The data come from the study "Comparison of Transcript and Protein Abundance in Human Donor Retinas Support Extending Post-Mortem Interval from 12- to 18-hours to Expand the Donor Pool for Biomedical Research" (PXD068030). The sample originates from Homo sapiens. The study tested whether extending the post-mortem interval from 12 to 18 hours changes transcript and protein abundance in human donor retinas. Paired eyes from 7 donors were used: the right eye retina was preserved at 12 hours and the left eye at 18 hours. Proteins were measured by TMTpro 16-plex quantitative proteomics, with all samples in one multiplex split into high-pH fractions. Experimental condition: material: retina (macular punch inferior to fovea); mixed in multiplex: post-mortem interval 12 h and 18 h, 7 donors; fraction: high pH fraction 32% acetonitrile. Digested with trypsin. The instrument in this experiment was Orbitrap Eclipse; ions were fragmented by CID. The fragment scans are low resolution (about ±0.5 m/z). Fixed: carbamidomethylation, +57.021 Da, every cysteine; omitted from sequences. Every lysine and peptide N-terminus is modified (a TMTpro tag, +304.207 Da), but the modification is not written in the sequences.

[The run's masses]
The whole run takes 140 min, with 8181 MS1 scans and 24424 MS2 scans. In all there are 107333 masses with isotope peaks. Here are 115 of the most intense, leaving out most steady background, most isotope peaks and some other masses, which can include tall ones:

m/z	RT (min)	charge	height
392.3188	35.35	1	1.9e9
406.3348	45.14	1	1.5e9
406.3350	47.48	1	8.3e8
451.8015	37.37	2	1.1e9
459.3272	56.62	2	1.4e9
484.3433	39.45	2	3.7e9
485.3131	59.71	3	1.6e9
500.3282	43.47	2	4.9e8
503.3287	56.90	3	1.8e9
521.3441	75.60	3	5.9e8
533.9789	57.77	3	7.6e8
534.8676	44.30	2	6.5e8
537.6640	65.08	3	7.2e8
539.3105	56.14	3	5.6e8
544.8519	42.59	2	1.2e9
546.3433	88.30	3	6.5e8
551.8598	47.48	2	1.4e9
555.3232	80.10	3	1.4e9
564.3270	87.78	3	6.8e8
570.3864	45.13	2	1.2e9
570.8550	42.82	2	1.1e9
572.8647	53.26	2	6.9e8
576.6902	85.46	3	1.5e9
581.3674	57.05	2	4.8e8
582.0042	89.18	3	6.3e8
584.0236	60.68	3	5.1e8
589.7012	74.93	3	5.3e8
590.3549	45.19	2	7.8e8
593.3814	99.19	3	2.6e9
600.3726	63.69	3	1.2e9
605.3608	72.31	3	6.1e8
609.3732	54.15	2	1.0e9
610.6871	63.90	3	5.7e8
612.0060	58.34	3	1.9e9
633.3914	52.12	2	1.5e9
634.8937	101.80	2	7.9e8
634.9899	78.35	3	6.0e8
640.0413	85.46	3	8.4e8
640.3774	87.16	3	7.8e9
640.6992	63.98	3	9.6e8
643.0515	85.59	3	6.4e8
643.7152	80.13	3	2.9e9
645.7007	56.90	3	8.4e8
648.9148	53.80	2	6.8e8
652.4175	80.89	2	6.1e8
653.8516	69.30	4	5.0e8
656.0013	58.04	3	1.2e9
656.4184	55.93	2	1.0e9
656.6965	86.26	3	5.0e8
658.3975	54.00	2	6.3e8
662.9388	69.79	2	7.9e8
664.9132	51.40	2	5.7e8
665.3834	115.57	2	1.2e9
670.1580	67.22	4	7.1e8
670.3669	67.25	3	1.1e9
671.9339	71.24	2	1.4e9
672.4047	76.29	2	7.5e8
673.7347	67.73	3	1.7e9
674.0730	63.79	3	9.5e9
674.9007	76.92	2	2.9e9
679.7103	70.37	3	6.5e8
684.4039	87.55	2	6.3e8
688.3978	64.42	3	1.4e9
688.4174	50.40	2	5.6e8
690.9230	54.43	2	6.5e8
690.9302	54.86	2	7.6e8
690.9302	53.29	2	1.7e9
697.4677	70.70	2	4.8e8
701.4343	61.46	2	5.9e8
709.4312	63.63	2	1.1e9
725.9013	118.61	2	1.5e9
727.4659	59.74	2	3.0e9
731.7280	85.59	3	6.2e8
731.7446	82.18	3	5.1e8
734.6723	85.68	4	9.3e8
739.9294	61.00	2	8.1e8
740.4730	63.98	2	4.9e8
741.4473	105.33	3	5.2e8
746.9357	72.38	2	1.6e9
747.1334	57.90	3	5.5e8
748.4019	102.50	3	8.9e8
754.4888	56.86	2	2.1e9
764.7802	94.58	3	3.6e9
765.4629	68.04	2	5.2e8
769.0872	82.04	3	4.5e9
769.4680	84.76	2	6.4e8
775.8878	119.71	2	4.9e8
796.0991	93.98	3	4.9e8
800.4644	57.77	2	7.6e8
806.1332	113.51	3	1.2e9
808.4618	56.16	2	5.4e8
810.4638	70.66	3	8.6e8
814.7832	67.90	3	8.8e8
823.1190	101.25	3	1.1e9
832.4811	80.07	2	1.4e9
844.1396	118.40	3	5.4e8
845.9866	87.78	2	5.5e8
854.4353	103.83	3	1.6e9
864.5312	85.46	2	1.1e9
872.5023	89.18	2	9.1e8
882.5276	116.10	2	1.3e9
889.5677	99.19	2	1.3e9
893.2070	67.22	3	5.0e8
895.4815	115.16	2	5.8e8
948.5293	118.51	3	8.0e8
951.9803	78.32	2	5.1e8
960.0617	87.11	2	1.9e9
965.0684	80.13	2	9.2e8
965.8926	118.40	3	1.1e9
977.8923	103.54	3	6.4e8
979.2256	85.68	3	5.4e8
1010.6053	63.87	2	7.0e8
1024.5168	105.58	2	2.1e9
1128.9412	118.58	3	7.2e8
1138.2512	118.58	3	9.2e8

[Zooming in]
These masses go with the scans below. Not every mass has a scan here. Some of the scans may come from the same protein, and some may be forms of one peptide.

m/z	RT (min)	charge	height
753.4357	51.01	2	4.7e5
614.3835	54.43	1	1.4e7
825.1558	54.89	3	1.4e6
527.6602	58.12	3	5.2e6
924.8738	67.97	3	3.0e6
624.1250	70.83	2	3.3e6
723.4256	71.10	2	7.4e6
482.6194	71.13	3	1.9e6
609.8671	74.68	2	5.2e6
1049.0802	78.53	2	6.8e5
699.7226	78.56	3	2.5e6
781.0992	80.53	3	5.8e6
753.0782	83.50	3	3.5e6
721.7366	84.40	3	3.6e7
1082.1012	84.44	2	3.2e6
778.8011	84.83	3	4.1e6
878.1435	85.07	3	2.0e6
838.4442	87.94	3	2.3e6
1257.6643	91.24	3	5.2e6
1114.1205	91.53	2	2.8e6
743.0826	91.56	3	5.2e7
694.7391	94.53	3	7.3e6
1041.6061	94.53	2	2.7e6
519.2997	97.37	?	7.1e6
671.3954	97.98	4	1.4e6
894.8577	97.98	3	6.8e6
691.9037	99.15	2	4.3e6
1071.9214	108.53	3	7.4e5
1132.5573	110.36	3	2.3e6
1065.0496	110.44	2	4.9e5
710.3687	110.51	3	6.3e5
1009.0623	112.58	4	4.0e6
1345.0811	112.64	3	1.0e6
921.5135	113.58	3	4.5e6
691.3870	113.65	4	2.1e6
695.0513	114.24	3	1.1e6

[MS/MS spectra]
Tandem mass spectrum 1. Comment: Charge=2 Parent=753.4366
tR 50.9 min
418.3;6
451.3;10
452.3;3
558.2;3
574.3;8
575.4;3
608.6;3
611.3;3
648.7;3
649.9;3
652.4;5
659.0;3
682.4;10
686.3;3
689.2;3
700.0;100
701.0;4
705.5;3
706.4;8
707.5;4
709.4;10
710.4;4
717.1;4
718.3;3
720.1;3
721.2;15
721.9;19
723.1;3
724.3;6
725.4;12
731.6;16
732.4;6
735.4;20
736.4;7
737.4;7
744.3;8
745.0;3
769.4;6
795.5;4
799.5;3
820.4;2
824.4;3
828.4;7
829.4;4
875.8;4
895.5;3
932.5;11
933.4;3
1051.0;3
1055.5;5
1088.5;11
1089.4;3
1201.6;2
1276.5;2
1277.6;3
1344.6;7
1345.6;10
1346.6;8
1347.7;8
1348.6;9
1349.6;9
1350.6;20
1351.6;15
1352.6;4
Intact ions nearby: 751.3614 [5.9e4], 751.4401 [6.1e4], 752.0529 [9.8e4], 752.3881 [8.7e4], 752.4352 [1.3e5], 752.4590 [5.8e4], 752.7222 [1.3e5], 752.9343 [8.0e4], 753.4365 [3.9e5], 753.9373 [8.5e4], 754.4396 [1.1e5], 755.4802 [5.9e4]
Fragment ions: y1 +K 451.3, y2 +C 611.3, y3 +A 682.4, y4 +S 769.4, y5 +Y 932.5, y7 +GV 1088.5, b1 +L 418.3, b3 +GV 574.3, b4 +Y 737.4, b5 +S 824.4, b6 +A 895.5, b7 +C 1055.5, a4 709.4, y1 iso1 452.3, b3 iso1 575.4, y5 iso1 933.4, y7 iso1 1089.4
Ranking:
1. LGVYSACK, 0.90

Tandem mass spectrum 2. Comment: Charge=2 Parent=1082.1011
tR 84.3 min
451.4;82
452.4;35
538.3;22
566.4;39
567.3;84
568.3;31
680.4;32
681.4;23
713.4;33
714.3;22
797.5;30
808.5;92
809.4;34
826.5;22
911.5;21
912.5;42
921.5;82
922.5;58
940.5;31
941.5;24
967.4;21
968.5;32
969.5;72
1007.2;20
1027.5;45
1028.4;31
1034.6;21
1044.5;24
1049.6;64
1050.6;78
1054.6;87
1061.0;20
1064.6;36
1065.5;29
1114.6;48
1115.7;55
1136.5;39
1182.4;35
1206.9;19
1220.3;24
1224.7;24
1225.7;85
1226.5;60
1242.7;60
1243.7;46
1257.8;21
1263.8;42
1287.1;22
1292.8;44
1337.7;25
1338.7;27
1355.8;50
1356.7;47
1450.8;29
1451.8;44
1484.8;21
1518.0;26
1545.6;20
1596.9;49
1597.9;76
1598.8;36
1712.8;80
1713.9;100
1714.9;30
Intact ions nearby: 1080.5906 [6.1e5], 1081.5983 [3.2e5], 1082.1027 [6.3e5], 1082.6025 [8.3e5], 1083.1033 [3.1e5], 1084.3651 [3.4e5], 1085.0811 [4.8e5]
Fragment ions: y1 +K 451.4, y2 +D 566.4, y3 +F 713.4, y4 +L 826.5, y5 +N 940.5, y6 +S 1027.5, y7 +S 1114.6, y8 +Q 1242.7, y9 +I 1355.8, y11 +LQ 1596.9, b2 +FD 567.3, b3 +L 680.4, b4 +Q 808.5, b5 +I 921.5, b6 +Q 1049.6, b7 +S 1136.5, b9 +SN 1337.7, b10 +L 1450.8, b11 +F 1597.9, b12 +D 1712.8, y8-H2O 1224.7, y9-NH3 1338.7, b2 iso1 568.3, b4 iso1 809.4, b5 iso1 922.5, y6 iso1 1028.4, y8 iso1 1243.7, y9 iso1 1356.7, b11 iso1 1598.8, b12 iso1 1713.9
Ranking:
1. FDLQIQSSNLFDK, 0.99

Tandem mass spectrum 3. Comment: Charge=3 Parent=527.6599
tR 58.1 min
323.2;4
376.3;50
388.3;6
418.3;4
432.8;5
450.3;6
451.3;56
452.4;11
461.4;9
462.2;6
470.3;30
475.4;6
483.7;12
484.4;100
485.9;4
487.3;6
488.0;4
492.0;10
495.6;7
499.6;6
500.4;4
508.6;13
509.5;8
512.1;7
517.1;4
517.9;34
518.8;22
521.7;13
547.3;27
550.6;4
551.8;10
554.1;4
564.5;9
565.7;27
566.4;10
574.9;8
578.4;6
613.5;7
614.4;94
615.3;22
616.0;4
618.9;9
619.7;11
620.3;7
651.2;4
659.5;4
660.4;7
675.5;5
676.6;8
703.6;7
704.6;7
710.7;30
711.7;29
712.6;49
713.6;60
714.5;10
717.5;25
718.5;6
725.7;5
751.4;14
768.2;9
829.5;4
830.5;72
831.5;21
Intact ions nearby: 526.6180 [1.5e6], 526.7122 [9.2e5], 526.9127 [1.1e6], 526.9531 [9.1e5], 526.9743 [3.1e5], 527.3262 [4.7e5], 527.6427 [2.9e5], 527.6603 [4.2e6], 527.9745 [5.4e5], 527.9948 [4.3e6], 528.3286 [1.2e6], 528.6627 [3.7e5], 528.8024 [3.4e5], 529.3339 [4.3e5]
Fragment ions: y1 +K 451.3, y2 +Y 614.4, y3 +H 751.4, y3²⁺ 376.3, y4²⁺ +L 432.8, y5²⁺ +G 461.4, y6²⁺ +I 517.9, b1 +I 418.3, b2 +E 547.3, b3 +I 660.4, b4 +G 717.5, b5 +L 830.5, b6²⁺ +H 484.4, prec-H2O³⁺ 521.7, y1 iso1 452.4, y2 iso1 615.3, b4 iso1 718.5, b5 iso1 831.5
Ranking:
1. IEIGLHYK, 0.99

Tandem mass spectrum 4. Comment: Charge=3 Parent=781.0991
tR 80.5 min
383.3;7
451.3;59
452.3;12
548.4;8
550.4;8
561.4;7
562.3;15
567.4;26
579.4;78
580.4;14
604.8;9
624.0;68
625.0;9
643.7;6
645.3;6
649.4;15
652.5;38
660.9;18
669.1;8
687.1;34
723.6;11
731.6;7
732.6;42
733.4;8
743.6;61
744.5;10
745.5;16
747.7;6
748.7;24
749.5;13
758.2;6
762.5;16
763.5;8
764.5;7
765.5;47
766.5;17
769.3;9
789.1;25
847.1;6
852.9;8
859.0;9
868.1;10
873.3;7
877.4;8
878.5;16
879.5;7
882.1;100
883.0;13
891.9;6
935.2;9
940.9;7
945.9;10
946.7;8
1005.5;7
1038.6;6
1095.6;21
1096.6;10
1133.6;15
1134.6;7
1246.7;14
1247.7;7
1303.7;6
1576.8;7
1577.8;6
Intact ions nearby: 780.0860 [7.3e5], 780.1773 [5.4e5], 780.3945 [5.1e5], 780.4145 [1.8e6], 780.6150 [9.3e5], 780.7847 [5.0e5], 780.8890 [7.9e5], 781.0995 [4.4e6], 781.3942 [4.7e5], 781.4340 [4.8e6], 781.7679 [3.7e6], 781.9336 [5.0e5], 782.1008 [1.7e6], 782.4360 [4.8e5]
Fragment ions: y1 +K 451.3, y2 +Q 579.4, y3 +W 765.5, y3²⁺ 383.3, y4 +L 878.5, y5 +C 1038.6, y6 +G 1095.6, y6²⁺ 548.4, y7²⁺ +L 604.8, y8²⁺ +Q 669.1, y11²⁺ +LDQ 847.1, b3 +GST 550.4, b4 +V 649.4, b5 +L 762.5, b6 +D 877.4, b7 +Q 1005.5, b8 +Q 1133.6, b8²⁺ 567.4, b9 +L 1246.7, b9²⁺ 624.0, b10 +G 1303.7, b10²⁺ 652.5, b11²⁺ +C 732.6, b12 +L 1576.8, b12²⁺ 789.1, b13²⁺ +W 882.1, b14²⁺ +Q 945.9, y2-H2O 561.4, y2-NH3 562.3, b5-NH3 745.5, b11-H2O²⁺ 723.6, y1 iso1 452.3, y2 iso1 580.4, b5 iso1 763.5, y3 iso1 766.5, y4 iso1 879.5, y6 iso1 1096.6, b8 iso1 1134.6, b9 iso1 1247.7, b12 iso1 1577.8
Ranking:
1. GSTVLDQQLGCLWQK, 0.99

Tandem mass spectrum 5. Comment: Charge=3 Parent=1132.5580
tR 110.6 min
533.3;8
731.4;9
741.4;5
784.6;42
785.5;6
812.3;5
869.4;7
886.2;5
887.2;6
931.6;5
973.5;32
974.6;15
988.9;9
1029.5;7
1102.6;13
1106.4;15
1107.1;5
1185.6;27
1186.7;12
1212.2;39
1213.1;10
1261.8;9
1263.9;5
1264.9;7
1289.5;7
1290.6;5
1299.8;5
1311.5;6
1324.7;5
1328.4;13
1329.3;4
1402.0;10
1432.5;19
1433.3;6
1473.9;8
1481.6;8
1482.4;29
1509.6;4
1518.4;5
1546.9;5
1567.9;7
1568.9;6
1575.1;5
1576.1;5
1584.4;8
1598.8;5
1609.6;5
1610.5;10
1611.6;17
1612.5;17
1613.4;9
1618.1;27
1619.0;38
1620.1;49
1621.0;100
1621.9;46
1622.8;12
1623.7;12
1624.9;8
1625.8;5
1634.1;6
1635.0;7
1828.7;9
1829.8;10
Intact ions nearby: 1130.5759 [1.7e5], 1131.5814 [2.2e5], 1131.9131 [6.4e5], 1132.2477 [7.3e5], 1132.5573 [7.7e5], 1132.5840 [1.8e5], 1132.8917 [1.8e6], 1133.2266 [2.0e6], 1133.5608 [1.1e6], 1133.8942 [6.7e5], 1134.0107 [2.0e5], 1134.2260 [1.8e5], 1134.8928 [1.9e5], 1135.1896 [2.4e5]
Fragment ions: y4 533.3, y8 973.5, y10 +PD 1185.6, y13 +LLR 1567.9, y13²⁺ 784.6, y21²⁺ 1299.8, y22²⁺ +G 1328.4, y23²⁺ +F 1402.0, y24²⁺ +C 1481.6, b3 +ECF 741.4, b5 +GA 869.4, b6 +C 1029.5, b8 +LF 1289.5, b12 1828.7, b15²⁺ +LLR 1106.4, b17²⁺ +PD 1212.2, b18²⁺ +V 1261.8, b21²⁺ +VLE 1432.5, b23²⁺ +TA 1518.4, b24²⁺ +W 1611.6, y11-NH3 1324.7, b22-H2O²⁺ 1473.9, y8 iso1 974.6, y10 iso1 1186.7, b8 iso1 1290.6, y13 iso1 1568.9, b12 iso1 1829.8
Ranking:
1. ECFGACLFTCYDLLRPDVVLETAWR, 0.99

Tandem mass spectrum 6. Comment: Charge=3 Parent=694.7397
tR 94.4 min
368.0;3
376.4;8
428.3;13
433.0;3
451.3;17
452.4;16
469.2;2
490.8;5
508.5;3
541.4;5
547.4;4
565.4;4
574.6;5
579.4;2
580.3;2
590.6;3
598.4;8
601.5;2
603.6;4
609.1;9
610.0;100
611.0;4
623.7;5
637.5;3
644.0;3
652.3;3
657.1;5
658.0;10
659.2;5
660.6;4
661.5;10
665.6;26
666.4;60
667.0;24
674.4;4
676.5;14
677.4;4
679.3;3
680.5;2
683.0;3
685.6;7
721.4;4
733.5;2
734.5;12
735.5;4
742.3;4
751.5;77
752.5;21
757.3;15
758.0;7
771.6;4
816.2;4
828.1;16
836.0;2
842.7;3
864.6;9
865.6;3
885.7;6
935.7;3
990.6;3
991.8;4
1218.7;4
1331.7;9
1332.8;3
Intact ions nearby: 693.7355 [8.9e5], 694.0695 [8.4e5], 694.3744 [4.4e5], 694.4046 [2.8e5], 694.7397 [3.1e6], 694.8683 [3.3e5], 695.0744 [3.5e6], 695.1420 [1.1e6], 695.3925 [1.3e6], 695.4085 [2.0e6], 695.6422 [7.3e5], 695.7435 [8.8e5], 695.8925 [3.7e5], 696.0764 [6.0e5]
Fragment ions: y4 428.3, y5 +L 541.4, y7 +PI 751.5, y7²⁺ 376.4, y8 +L 864.6, y8²⁺ 433.0, y9 +A 935.7, b9 1218.7, b9²⁺ 610.0, b10 +L 1331.7, b10²⁺ 666.4, b12²⁺ +PI 771.6, b13²⁺ +L 828.1, y7-H2O 733.5, y7-NH3 or a4 734.5, y7 iso1 752.5, y8 iso1 865.6, b10 iso1 1332.8
Ranking:
1. WVDGGLTNALPILPVGR, 0.99

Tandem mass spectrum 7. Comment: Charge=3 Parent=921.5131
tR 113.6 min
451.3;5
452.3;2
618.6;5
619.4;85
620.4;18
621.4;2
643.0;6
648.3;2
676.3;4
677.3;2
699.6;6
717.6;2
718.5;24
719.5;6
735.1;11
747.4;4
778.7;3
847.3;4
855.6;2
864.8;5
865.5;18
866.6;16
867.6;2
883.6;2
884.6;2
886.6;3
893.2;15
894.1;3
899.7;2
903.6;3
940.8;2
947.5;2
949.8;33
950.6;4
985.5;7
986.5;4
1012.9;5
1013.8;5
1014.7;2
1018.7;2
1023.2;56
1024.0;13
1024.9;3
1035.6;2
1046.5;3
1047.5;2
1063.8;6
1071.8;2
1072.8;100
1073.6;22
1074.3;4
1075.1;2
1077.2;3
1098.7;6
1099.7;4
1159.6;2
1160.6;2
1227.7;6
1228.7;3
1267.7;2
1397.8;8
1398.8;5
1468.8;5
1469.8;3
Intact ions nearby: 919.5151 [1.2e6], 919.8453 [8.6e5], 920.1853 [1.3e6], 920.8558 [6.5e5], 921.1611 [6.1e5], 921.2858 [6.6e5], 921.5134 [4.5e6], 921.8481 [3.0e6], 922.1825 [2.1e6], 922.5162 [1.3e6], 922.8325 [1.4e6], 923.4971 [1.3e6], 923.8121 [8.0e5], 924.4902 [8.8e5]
Fragment ions: y1 +K 451.3, y3 +PA 619.4, y4 +V 718.5, y5 +F 865.5, b6 985.5, b7 +I 1098.7, b8 +E 1227.7, b10 +GL 1397.8, b10²⁺ 699.6, b11 +A 1468.8, b11²⁺ 735.1, b12²⁺ +S 778.7, b15²⁺ +DGG 893.2, b16²⁺ +L 949.8, b17²⁺ +F 1023.2, b18²⁺ +V 1072.8, b18-H2O²⁺ 1063.8, y3 iso1 620.4, y4 iso1 719.5, b6 iso1 986.5, b7 iso1 1099.7, b8 iso1 1228.7, b10 iso1 1398.8, b11 iso1 1469.8
Ranking:
1. FFSEAVIEGLASDGGLFVPAK, 0.99

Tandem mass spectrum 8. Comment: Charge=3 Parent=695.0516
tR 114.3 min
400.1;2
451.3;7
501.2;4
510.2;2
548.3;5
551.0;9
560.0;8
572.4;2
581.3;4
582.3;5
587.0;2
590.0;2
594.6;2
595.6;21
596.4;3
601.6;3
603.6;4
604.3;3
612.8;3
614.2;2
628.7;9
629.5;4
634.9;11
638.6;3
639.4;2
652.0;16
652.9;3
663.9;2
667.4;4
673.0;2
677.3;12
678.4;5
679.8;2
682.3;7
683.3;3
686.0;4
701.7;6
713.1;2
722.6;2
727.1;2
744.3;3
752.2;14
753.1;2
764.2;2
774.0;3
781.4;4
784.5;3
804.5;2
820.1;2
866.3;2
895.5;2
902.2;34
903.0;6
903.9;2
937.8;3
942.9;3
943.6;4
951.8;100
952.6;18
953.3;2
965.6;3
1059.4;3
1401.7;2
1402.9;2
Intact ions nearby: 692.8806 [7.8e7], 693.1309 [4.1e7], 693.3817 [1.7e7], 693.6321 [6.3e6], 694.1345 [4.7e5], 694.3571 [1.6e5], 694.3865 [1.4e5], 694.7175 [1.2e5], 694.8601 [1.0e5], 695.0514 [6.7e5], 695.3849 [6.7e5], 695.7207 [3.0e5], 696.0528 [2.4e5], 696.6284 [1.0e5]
Fragment ions: y5 581.3, y6 +T 682.3, y7 +V 781.4, y9 +AL 965.6, b2 +WI 604.3, b4 +SL 804.5, b7²⁺ +NTV 560.0, b8²⁺ +A 595.6, b9²⁺ +L 652.0, b10 +V 1401.7, b11²⁺ +T 752.2, b14²⁺ +DNA 902.2, b15²⁺ +V 951.8, y6 iso1 683.3
Ranking:
1. WISLNTVALVTDNAVY, 0.90

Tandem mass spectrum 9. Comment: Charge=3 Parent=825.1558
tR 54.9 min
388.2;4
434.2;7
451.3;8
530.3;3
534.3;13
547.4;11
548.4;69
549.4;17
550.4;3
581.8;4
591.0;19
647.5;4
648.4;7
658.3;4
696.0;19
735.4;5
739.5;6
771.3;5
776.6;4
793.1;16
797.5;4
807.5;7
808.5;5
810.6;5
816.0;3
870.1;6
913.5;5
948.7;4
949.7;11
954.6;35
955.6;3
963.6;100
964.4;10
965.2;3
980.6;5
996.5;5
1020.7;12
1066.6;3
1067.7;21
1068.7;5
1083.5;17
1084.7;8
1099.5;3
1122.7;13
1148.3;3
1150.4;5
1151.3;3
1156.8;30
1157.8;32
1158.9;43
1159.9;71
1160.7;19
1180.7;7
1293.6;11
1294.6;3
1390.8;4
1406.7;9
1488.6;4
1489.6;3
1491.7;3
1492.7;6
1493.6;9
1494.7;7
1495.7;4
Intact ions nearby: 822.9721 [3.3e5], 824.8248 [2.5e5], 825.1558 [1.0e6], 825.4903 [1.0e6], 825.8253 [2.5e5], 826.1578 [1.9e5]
Fragment ions: y1 +K 451.3, y2 +P 548.4, y3 +K 980.6, y4 +S 1067.7, y4²⁺ 534.3, y5 +I 1180.7, y7 +PI 1390.8, y7²⁺ 696.0, y8²⁺ +S 739.5, y10²⁺ +TC 870.1, y11²⁺ +S 913.5, y13²⁺ +LT 1020.7, b2 +EL 547.4, b3 +T 648.4, b4 +S 735.4, b6 +TC 996.5, b7 +S 1083.5, b9 +PI 1293.6, b10 +I 1406.7, b11 +S 1493.6, b12²⁺ +K 963.6, y2-H2O 530.3, y9-H2O²⁺ 810.6, b12-H2O²⁺ 954.6, b8²⁺ or y5²⁺ 591.0, y2 iso1 549.4, y4 iso1 1068.7, b9 iso1 1294.6, b11 iso1 1494.7
Ranking:
1. ELTSTCSPIISKPK, 0.99

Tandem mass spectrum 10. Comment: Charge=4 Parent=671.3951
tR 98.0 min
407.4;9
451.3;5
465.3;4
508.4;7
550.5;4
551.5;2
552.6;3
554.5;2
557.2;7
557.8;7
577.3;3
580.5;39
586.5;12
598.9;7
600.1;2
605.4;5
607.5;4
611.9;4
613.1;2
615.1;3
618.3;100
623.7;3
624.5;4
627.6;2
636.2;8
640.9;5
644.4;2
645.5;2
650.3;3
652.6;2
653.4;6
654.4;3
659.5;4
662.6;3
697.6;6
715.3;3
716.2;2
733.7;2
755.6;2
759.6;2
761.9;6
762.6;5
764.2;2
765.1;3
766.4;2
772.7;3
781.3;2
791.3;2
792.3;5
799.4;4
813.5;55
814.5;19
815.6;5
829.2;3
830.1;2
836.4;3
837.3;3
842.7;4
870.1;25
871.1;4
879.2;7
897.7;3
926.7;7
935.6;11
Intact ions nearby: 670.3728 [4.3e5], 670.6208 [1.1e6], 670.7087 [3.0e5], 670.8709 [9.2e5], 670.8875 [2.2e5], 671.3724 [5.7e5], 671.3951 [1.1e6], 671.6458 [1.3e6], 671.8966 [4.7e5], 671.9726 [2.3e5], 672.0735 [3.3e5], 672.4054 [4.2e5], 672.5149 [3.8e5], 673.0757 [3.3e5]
Fragment ions: y7 813.5, y7²⁺ 407.4, y10²⁺ +FSI 580.5, b11²⁺ 935.6, b10-H2O²⁺ 870.1, y7 iso1 814.5
Ranking:
1. EKLDSVIEFSIPDSLLIR, 0.90

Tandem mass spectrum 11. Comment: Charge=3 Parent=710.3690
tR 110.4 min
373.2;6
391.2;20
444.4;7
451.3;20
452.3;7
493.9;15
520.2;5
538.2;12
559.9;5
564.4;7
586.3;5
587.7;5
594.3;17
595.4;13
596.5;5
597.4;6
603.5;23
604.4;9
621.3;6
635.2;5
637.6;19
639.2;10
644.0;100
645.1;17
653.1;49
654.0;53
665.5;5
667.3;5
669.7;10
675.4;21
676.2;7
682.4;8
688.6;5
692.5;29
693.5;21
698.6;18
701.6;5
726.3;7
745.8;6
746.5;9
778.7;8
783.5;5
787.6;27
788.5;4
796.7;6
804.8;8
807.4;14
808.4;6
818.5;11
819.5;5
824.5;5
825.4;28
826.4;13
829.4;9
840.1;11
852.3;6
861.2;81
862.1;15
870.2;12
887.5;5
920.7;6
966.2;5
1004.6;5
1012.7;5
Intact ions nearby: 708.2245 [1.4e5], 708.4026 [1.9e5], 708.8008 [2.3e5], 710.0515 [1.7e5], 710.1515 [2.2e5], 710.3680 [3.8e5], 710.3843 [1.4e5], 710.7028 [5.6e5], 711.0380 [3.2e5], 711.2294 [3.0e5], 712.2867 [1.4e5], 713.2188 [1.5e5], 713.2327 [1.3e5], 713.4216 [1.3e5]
Fragment ions: y4 391.2, y5 +F 538.2, y6 +T 639.2, y7 +S 726.3, y8 +V 825.4, b4 818.5, b6 +SV 1004.6, b8²⁺ +NS 603.5, b9²⁺ +V 653.1, b13²⁺ 870.2, b16²⁺ +PMG 1012.7, y4-H2O 373.2, y5-H2O 520.2, y6-H2O 621.3, b5-H2O 887.5, b8-H2O²⁺ 594.3, b9-H2O²⁺ 644.0, b12-H2O²⁺ 787.6, b13-H2O²⁺ 861.2, b4 iso1 819.5, y8 iso1 826.4
Ranking:
1. IWDVSVNSVVSTFPMGS, 0.90

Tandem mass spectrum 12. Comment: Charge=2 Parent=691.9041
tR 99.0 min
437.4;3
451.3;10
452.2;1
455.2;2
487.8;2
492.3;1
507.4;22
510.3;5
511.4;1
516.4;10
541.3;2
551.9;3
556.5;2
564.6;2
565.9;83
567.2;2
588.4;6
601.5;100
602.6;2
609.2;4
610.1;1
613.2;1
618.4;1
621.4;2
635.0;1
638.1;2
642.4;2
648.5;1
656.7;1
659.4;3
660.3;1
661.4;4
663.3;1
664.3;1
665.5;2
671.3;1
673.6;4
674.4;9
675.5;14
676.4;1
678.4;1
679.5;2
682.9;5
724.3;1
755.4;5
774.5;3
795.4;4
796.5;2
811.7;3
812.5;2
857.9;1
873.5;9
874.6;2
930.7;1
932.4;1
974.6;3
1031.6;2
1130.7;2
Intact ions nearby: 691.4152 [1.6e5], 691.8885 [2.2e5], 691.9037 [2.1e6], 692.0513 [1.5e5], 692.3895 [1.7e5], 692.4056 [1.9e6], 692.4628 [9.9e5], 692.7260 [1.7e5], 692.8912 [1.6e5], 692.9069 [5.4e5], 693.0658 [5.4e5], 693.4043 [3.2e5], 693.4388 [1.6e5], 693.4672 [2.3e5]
Fragment ions: y5 510.3, b3 +AWV 661.4, b4 +L 774.5, b5 +V 873.5, b6 +T 974.6, prec-H2O²⁺ 682.9, y5 iso1 511.4, b5 iso1 874.6
Ranking:
1. AWVLVTGVAY, 0.90

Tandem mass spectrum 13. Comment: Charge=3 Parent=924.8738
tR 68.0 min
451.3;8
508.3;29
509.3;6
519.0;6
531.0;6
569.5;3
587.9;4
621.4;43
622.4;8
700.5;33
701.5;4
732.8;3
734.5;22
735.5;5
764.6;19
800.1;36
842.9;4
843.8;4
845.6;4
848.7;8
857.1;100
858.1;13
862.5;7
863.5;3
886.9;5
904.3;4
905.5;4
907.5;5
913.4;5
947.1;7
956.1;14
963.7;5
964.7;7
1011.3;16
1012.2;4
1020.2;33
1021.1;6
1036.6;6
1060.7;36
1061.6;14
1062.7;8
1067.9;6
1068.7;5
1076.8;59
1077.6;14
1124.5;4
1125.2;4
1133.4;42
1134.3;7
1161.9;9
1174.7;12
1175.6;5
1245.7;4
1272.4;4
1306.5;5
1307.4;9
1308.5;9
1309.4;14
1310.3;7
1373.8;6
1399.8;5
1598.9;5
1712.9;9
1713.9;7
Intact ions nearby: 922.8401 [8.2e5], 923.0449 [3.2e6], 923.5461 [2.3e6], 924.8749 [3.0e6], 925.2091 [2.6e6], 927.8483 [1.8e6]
Fragment ions: y1 +K 451.3, y2 +G 508.3, y3 +L 621.4, y4 +I 734.5, y5 +Q 862.5, y6 +T 963.7, y7 +P 1060.7, y7²⁺ 531.0, y8 +N 1174.7, y8²⁺ 587.9, y9 +A 1245.7, y10 +Q 1373.8, b4 1036.6, b4²⁺ 519.0, b5²⁺ +T 569.5, b7 +FD 1399.8, b7²⁺ 700.5, b8²⁺ +Q 764.6, b9 +A 1598.9, b9²⁺ 800.1, b10 +N 1712.9, b10²⁺ 857.1, b11²⁺ +P 905.5, b12²⁺ +T 956.1, b13²⁺ +Q 1020.2, b14²⁺ +I 1076.8, b15²⁺ +L 1133.4, b16²⁺ +G 1161.9, y5-NH3 845.6, b12-H2O²⁺ 947.1, b13-H2O²⁺ 1011.3, b10-NH3²⁺ or b2-H2O 848.7, y2 iso1 509.3, y3 iso1 622.4, y4 iso1 735.5, y5 iso1 863.5, y7 iso1 1061.6, y8 iso1 1175.6, b10 iso1 1713.9
Ranking:
1. KEAVTFDQANPTQILGK, 0.99

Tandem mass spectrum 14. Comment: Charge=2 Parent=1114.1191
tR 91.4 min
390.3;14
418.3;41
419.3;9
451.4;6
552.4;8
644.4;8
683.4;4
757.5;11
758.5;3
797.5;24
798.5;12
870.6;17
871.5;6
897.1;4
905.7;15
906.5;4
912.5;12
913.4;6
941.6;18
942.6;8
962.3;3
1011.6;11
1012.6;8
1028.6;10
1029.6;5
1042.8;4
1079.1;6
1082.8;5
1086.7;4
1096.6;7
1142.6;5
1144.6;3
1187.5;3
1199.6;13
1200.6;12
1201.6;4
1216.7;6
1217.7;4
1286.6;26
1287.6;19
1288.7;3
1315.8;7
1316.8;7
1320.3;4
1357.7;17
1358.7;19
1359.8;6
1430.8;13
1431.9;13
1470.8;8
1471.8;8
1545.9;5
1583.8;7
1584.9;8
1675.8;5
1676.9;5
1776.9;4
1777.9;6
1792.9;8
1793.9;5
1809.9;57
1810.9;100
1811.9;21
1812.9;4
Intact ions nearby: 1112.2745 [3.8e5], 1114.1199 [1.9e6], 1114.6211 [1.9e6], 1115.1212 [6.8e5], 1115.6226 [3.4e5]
Fragment ions: y1 +K 451.4, y2 +T 552.4, y3 +M 683.4, y4 +N 797.5, y5 +D 912.5, y6 +V 1011.6, y7 +M 1142.6, y8 +G 1199.6, y9 +S 1286.6, y10 +A 1357.7, y11 +L 1470.8, y12 +L 1583.8, y14 +PE 1809.9, y14²⁺ 905.7, b1 +I 418.3, b3 +PE 644.4, b4 +L 757.5, b5 +L 870.6, b6 +A 941.6, b7 +S 1028.6, b9 +GM 1216.7, b10 +V 1315.8, b11 +D 1430.8, b13 +NM 1675.8, b14 +T 1776.9, y14-NH3 1792.9, a1 390.3, b1 iso1 419.3, b4 iso1 758.5, y4 iso1 798.5, b5 iso1 871.5, y5 iso1 913.4, b6 iso1 942.6, y6 iso1 1012.6, b7 iso1 1029.6, y8 iso1 1200.6, b9 iso1 1217.7, y9 iso1 1287.6, b10 iso1 1316.8, b11 iso1 1431.9, y11 iso1 1471.8, y12 iso1 1584.9, b13 iso1 1676.9, y14-NH3 iso1 1793.9
Ranking:
1. IPELLASGMVDNMTK, 0.99

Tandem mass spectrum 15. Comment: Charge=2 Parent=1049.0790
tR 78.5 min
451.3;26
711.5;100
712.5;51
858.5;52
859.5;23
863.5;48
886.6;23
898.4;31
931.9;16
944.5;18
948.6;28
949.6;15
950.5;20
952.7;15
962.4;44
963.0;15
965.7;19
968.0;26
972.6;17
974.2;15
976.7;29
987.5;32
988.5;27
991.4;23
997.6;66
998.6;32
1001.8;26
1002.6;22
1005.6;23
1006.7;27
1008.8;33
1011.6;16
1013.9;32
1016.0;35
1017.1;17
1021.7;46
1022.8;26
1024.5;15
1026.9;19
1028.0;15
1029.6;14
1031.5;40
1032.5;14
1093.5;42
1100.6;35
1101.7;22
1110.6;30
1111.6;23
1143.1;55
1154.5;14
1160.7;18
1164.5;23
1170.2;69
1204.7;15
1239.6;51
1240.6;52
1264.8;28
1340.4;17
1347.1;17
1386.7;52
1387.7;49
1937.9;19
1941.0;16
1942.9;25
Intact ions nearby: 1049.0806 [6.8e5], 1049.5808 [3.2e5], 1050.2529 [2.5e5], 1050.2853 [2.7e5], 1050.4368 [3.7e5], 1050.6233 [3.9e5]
Fragment ions: y3 +PYK 711.5, y4 +F 858.5, y5 +E 987.5, y6 +I 1100.6, b6 898.4, b7 +V 997.6, b8 +I 1110.6, b9 +E 1239.6, b10 +F 1386.7, y1 or a2 451.3, y3 iso1 712.5, y4 iso1 859.5, b7 iso1 998.6, y6 iso1 1101.7, b8 iso1 1111.6, b10 iso1 1387.7
Ranking:
1. SSASFNVIEFPYK, 0.99

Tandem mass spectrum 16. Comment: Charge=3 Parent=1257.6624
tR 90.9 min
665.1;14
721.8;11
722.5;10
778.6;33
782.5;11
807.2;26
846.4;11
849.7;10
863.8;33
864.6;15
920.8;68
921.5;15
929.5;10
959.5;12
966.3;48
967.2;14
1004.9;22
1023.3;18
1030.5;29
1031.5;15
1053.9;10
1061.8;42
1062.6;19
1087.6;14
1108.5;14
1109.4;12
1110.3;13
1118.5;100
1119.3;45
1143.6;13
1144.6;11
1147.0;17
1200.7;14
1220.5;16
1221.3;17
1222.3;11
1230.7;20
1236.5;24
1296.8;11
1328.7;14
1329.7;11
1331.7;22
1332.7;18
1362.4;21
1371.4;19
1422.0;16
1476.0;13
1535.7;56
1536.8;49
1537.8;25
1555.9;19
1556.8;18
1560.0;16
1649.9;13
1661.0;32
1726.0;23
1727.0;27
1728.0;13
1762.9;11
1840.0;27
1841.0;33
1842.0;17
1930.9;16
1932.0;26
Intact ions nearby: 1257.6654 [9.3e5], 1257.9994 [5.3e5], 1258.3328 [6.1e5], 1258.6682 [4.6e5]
Fragment ions: y4 782.5, y5 +M[Oxidation] 929.5, y6 +T 1030.5, y7 +L 1143.6, y9 +ST 1331.7, y11 +GF 1535.7, y13 +NI 1762.9, y15 +PA 1930.9, y15²⁺ 966.3, y18²⁺ +GIN[Deamidated] 1108.5, b4 846.4, b5 +L 959.5, b6 +Q 1087.6, b7 +L 1200.7, b8 +Q 1328.7, b8²⁺ 665.1, b9²⁺ +N 721.8, b10 +L 1555.9, b10²⁺ 778.6, b11²⁺ +G 807.2, b12 +I 1726.0, b12²⁺ 863.8, b13²⁺ +N[Deamidated] 920.8, b16²⁺ +PAN 1061.8, b17²⁺ +I 1118.5, b19²⁺ +GF 1220.5, b22²⁺ +STL 1371.4, b23²⁺ +T 1422.0, b25²⁺ +M[Oxidation]E 1560.0, b27²⁺ +SD 1661.0, b22-H2O²⁺ 1362.4, y6 iso1 1031.5, y7 iso1 1144.6, b8 iso1 1329.7, y9 iso1 1332.7, y11 iso1 1536.8, b10 iso1 1556.8, b12 iso1 1727.0
Ranking:
1. FQEHLQLQNLGIN[Deamidated]PANIGFSTLTM[Oxidation]ESDK, 0.65
2. FQEHLQLQN[Deamidated]LGINPANIGFSTLTM[Oxidation]ESDK, 0.10
3. FQEHLQLQ[Deamidated]NLGINPANIGFSTLTM[Oxidation]ESDK, 0.05

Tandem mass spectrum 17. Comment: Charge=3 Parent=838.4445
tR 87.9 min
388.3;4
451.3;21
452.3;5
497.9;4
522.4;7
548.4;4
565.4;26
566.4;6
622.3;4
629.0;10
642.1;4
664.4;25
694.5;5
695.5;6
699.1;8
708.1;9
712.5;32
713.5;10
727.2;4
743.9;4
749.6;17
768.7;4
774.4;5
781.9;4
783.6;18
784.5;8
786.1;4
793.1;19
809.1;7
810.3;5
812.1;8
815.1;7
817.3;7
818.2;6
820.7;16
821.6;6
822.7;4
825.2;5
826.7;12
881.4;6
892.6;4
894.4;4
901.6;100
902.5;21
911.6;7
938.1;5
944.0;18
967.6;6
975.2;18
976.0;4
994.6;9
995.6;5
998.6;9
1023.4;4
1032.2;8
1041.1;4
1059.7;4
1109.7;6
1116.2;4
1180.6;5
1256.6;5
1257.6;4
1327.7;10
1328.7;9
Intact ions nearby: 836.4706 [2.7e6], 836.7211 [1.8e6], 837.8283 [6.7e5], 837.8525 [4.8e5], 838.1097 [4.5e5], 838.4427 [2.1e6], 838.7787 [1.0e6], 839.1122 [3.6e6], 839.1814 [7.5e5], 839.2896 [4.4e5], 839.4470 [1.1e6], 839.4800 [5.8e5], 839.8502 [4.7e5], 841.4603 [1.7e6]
Fragment ions: y1 +K 451.3, y2 +N 565.4, y3 +F 712.5, y4 +A 783.6, y5 +Q 911.6, y6 +S 998.6, b5 881.4, b6 +I 994.6, b7 +D 1109.7, b8 +F 1256.6, b8²⁺ 629.0, b9 +A 1327.7, b9²⁺ 664.4, b10²⁺ +S 708.1, b14²⁺ 901.6, b15²⁺ +F 975.2, y3-NH3 695.5, b11-H2O²⁺ 749.6, b12-H2O²⁺ 793.1, y3 iso1 713.5, y4 iso1 784.5, b6 iso1 995.6, b9 iso1 1328.7
Ranking:
1. FNSDLIDFASTSQAFNK, 0.99

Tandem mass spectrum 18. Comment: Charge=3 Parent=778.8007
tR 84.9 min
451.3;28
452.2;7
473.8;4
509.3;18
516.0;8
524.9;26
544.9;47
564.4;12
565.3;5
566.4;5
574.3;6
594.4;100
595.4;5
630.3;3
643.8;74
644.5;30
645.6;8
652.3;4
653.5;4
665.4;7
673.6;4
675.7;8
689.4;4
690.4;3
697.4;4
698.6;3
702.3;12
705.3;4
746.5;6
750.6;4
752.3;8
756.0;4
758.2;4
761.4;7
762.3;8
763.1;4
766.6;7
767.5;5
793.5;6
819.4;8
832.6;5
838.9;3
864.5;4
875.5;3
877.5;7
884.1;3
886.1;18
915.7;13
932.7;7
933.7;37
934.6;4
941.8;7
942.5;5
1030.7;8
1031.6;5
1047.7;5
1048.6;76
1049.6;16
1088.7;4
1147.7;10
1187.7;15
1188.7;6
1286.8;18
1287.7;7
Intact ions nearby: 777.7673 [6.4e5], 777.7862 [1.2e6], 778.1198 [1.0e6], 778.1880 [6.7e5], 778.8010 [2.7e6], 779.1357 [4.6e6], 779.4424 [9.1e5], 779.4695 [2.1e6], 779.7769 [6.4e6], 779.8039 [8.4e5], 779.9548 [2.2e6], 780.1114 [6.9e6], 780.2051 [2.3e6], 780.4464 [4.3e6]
Fragment ions: y1 +K 451.3, y2 +L 564.4, y3 +T 665.4, y4 +Q 793.5, y5 +A 864.5, y7 +PS 1048.6, y7²⁺ 524.9, y8 +V 1147.7, b5 875.5, b7²⁺ +AA 509.3, b8 +A 1088.7, b8²⁺ 544.9, b9 +V 1187.7, b9²⁺ 594.4, b10 +V 1286.8, b10²⁺ 643.8, b15²⁺ 886.1, y7-H2O 1030.7, b16-H2O²⁺ 933.7, y1 iso1 452.2, y7 iso1 1049.6, b9 iso1 1188.7, b10 iso1 1287.7
Ranking:
1. ELQSLAAAVVPSAQTLK, 0.99

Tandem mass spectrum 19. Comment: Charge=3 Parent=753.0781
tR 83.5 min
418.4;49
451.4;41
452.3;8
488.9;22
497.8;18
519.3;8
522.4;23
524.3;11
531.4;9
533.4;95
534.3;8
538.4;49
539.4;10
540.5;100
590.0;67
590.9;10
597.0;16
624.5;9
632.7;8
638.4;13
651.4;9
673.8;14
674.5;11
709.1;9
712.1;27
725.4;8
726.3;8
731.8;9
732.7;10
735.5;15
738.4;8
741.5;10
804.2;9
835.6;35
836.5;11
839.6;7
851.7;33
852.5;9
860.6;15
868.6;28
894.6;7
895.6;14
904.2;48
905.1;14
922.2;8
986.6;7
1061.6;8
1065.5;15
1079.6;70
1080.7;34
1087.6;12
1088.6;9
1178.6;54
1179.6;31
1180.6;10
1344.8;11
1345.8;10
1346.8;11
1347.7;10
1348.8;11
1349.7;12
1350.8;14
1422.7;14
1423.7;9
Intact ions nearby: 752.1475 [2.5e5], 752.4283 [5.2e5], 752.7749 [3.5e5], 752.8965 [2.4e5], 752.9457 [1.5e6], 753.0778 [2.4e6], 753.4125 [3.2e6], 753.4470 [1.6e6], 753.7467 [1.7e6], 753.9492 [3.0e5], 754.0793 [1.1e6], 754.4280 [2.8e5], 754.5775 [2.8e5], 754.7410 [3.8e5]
Fragment ions: y1 +K 451.4, y2 +S 538.4, y3 +I 651.4, y4 +S 738.4, y5 +P 835.6, y5²⁺ 418.4, y7 +PF 1079.6, y7²⁺ 540.5, y8²⁺ +L 597.0, y9²⁺ +A 632.7, y11²⁺ +SV 725.4, b7 1065.5, b8 +L 1178.6, b8²⁺ 590.0, b9²⁺ +P 638.4, b10 +F 1422.7, b10²⁺ 712.1, b12²⁺ +PS 804.2, b13²⁺ +I 860.6, b14²⁺ +S 904.2, y7-H2O²⁺ 531.4, b7-H2O²⁺ 524.3, b13-H2O²⁺ 851.7, b7²⁺ or b2 533.4, y1 iso1 452.3, y2 iso1 539.4, y5 iso1 836.5, y7 iso1 1080.7, b8 iso1 1179.6, b10 iso1 1423.7
Ranking:
1. MPDCSVALPFPSISK, 0.99

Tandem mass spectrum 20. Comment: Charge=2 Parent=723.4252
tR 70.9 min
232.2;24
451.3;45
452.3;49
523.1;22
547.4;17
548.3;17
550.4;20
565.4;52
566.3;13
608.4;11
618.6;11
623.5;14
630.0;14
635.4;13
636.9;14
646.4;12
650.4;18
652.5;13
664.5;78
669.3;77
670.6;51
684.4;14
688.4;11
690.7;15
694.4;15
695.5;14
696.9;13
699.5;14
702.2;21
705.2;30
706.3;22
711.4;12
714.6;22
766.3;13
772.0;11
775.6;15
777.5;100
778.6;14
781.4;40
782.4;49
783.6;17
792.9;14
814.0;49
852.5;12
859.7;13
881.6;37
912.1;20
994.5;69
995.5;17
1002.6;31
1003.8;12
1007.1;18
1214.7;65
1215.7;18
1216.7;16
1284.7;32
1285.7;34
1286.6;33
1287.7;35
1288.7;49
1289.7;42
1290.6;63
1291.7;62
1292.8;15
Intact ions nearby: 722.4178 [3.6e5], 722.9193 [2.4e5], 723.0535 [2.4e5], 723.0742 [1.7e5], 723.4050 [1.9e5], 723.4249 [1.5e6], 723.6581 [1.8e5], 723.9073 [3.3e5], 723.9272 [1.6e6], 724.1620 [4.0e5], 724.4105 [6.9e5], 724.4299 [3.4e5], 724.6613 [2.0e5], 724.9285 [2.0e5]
Fragment ions: y2 +GR 232.2, y6 669.3, y7 +L 782.4, y8 +V 881.6, y9 +L 994.5, b1 +F 452.3, b2 +L 565.4, b3 +V 664.5, b4 +L 777.5, b6 +PQ 1002.6, b8 +PD 1214.7, b2-H2O 547.4, b3-H2O 646.4, prec-H2O²⁺ 714.6, b2 iso1 566.3, b4 iso1 778.6, y7 iso1 783.6, y9 iso1 995.5, b6 iso1 1003.8, b8 iso1 1215.7
Ranking:
1. FLVLPQPDGR, 0.99

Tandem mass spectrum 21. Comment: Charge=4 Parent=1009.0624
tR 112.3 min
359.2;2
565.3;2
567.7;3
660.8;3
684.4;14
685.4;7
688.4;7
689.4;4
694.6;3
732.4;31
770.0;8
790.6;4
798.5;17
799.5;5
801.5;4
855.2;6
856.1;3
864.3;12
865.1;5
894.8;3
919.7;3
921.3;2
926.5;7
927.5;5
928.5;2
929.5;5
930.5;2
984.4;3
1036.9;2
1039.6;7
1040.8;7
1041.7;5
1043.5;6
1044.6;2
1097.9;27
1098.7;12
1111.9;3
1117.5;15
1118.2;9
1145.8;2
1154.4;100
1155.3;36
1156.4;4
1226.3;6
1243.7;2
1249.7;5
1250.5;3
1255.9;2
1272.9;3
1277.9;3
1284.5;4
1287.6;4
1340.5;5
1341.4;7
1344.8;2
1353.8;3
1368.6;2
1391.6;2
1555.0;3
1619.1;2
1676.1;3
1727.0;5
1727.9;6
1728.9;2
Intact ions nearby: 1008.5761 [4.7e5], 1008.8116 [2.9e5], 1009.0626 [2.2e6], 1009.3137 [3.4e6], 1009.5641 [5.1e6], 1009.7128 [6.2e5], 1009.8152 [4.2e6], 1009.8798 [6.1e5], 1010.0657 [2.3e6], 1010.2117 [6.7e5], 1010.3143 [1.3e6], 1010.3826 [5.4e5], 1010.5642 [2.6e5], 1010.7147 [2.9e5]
Fragment ions: y3 +ALR 359.2, y6 +PDL 684.4, y7 +N 798.5, y8 +Q 926.5, y9 +L 1039.6, y12 +TNV 1353.8, y15 +PYI 1727.0, y15²⁺ 864.3, b9²⁺ 790.6, b11²⁺ +EE 919.7, b14²⁺ +ENI 1097.9, b15²⁺ +I 1154.4, b17²⁺ +PY 1284.5, b5-NH3 or b24³⁺ 1117.5, y6 iso1 685.4, y7 iso1 799.5, y8 iso1 927.5, y15 iso1 1727.9
Ranking:
1. KGQVLSVCVEEENIIPYITNVLQNPDLALR, 0.99

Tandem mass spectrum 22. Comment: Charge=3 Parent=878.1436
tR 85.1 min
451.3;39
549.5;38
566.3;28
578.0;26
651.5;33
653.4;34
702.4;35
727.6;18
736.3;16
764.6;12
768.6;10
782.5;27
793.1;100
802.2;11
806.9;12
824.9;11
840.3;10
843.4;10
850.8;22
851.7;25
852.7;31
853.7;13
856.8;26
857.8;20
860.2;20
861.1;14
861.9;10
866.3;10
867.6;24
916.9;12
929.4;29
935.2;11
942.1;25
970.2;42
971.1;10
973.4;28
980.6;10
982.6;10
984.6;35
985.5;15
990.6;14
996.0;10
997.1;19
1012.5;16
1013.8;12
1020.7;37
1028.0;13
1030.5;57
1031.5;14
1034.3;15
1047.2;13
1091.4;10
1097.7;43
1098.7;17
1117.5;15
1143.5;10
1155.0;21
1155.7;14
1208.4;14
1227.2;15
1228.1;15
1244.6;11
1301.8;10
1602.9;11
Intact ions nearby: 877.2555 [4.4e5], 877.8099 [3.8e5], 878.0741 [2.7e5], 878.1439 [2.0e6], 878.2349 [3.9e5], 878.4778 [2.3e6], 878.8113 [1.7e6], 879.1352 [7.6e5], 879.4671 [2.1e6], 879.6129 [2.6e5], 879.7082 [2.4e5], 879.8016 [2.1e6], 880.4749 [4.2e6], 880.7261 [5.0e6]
Fragment ions: y1 +K 451.3, y2 +D 566.3, y3 +S 653.4, y5 +M[Oxidation]E 929.4, y6 +T 1030.5, y7 +L 1143.5, y8 +T 1244.6, y11²⁺ +GFS 768.6, y12²⁺ +I 824.9, b4 702.4, b7 +PAN 984.6, b8 +I 1097.7, b8²⁺ 549.5, b9²⁺ +G 578.0, b10 +F 1301.8, b10²⁺ 651.5, b13 +STL 1602.9, b13²⁺ 802.2, b14²⁺ +T 852.7, b16²⁺ +M[Oxidation]E 990.6, b17²⁺ +S 1034.3, y6-H2O 1012.5, b13-H2O²⁺ 793.1, y4 or b5-NH3 782.5, b7 iso1 985.5, y6 iso1 1031.5, b8 iso1 1098.7
Ranking:
1. LGINPANIGFSTLTM[Oxidation]ESDK, 0.99

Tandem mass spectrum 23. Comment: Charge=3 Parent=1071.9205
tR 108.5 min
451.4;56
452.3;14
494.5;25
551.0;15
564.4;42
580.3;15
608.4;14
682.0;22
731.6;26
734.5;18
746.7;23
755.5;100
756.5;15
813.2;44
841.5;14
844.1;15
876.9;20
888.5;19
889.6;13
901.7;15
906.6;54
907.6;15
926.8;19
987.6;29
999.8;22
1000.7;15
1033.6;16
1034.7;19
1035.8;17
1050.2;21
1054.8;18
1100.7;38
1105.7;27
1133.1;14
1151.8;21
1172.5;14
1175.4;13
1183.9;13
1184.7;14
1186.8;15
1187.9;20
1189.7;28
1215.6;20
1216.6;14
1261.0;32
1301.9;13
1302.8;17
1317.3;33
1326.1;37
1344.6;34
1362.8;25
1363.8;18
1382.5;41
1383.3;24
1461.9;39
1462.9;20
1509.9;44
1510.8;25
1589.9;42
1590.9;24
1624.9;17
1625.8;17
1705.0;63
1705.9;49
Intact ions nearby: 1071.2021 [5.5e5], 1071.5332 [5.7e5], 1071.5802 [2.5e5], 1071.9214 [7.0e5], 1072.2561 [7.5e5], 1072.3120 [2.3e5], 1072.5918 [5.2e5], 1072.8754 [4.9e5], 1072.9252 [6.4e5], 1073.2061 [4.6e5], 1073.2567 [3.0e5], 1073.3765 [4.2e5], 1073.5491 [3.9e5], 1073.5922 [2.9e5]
Fragment ions: y1 +K 451.4, y2 +I 564.4, y4 +GL 734.5, y6 +GD 906.6, y7 +Q 1034.7, y8 +A 1105.7, y11 +PCF 1509.9, y11²⁺ 755.5, y12 +D 1624.9, y12²⁺ 813.2, y13²⁺ +Q 876.9, y14²⁺ +V 926.8, b5 888.5, b6 +V 987.6, b6²⁺ 494.5, b7 +L 1100.7, b8 +D 1215.6, b9 +F 1362.8, b9²⁺ 682.0, b10 +V 1461.9, b10²⁺ 731.6, b11 +Q 1589.9, b12 +D 1705.0, b13²⁺ +P 901.7, b21²⁺ 1326.1, b22²⁺ +I 1382.5, b12-H2O²⁺ 844.1, y1 iso1 452.3, b5 iso1 889.6, y6 iso1 907.6, b8 iso1 1216.6, b9 iso1 1363.8, b10 iso1 1462.9, y11 iso1 1510.8, b11 iso1 1590.9, y12 iso1 1625.8, b12 iso1 1705.9
Ranking:
1. QLTLQVLDFVQDPCFAQGDGLIK, 0.99

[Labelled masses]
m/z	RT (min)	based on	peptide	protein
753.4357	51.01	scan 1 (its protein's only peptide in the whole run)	LGVYSACK	KAT2B (rests on one peptide)
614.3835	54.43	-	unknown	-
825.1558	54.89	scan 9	ELTSTCSPIISKPK	HSPA4
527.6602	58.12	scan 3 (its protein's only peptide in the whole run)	IEIGLHYK	LYRM1 (rests on one peptide)
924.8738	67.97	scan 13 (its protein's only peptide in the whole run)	KEAVTFDQANPTQILGK	PLAA (rests on one peptide)
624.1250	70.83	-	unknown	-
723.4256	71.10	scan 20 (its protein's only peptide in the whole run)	FLVLPQPDGR	FSCN2 (rests on one peptide)
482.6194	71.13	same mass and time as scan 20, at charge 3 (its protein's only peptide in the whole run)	FLVLPQPDGR	FSCN2 (rests on one peptide)
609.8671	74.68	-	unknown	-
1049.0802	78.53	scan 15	SSASFNVIEFPYK	ITGAV
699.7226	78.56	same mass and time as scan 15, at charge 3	SSASFNVIEFPYK	ITGAV
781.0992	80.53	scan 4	GSTVLDQQLGCLWQK	WDR1
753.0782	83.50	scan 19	MPDCSVALPFPSISK	MDC1
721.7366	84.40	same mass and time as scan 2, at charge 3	FDLQIQSSNLFDK	ITGAV
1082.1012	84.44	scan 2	FDLQIQSSNLFDK	ITGAV
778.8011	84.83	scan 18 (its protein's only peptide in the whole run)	ELQSLAAAVVPSAQTLK	PDE5A (rests on one peptide)
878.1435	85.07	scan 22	LGINPANIGFSTLTM[Oxidation]ESDK	CLTC (or a close relative)
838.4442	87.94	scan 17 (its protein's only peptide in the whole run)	FNSDLIDFASTSQAFNK	CLMN (rests on one peptide)
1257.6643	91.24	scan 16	FQEHLQLQNLGIN[Deamidated]PANIGFSTLTM[Oxidation]ESDK (site uncertain)	CLTC
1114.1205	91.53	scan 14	IPELLASGMVDNMTK	SERPINB1
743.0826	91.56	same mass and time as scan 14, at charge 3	IPELLASGMVDNMTK	SERPINB1
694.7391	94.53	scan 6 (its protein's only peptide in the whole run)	WVDGGLTNALPILPVGR	PNPLA4 (rests on one peptide)
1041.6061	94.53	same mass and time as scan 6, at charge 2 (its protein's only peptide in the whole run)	WVDGGLTNALPILPVGR	PNPLA4 (rests on one peptide)
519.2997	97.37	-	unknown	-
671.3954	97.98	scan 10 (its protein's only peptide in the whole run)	EKLDSVIEFSIPDSLLIR	AK2 (rests on one peptide)
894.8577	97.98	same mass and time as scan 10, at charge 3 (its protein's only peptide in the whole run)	EKLDSVIEFSIPDSLLIR	AK2 (rests on one peptide)
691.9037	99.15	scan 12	AWVLVTGVAY	SDR39U1
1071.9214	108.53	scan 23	QLTLQVLDFVQDPCFAQGDGLIK	PSMD13
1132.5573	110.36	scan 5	ECFGACLFTCYDLLRPDVVLETAWR	CLTC
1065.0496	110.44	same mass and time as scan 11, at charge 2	IWDVSVNSVVSTFPMGS	WDR1
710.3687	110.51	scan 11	IWDVSVNSVVSTFPMGS	WDR1
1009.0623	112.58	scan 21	KGQVLSVCVEEENIIPYITNVLQNPDLALR	CLTC
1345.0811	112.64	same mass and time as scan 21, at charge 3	KGQVLSVCVEEENIIPYITNVLQNPDLALR	CLTC
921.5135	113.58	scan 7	FFSEAVIEGLASDGGLFVPAK	THNSL1
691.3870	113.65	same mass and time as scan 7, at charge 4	FFSEAVIEGLASDGGLFVPAK	THNSL1
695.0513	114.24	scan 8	WISLNTVALVTDNAVY	CLTC

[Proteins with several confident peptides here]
- Scans 2 and 15: 2 peptides of Integrin alpha-V (ITGAV, P06756). These scans cover residues 743-755 and 952-964 of its 1048 residues.
- Scans 4 and 11: 2 peptides of WD repeat-containing protein 1 (WDR1, O75083). These scans cover residues 260-289 of its 606 residues.
- Scans 5, 8, 16, 21 and 22: 5 peptides of Clathrin heavy chain 1 (CLTC, Q00610). These scans cover residues 9-36, 113-128, 321-350 and 1564-1588 of its 1675 residues. 1 of the peptides could also come from a close relative.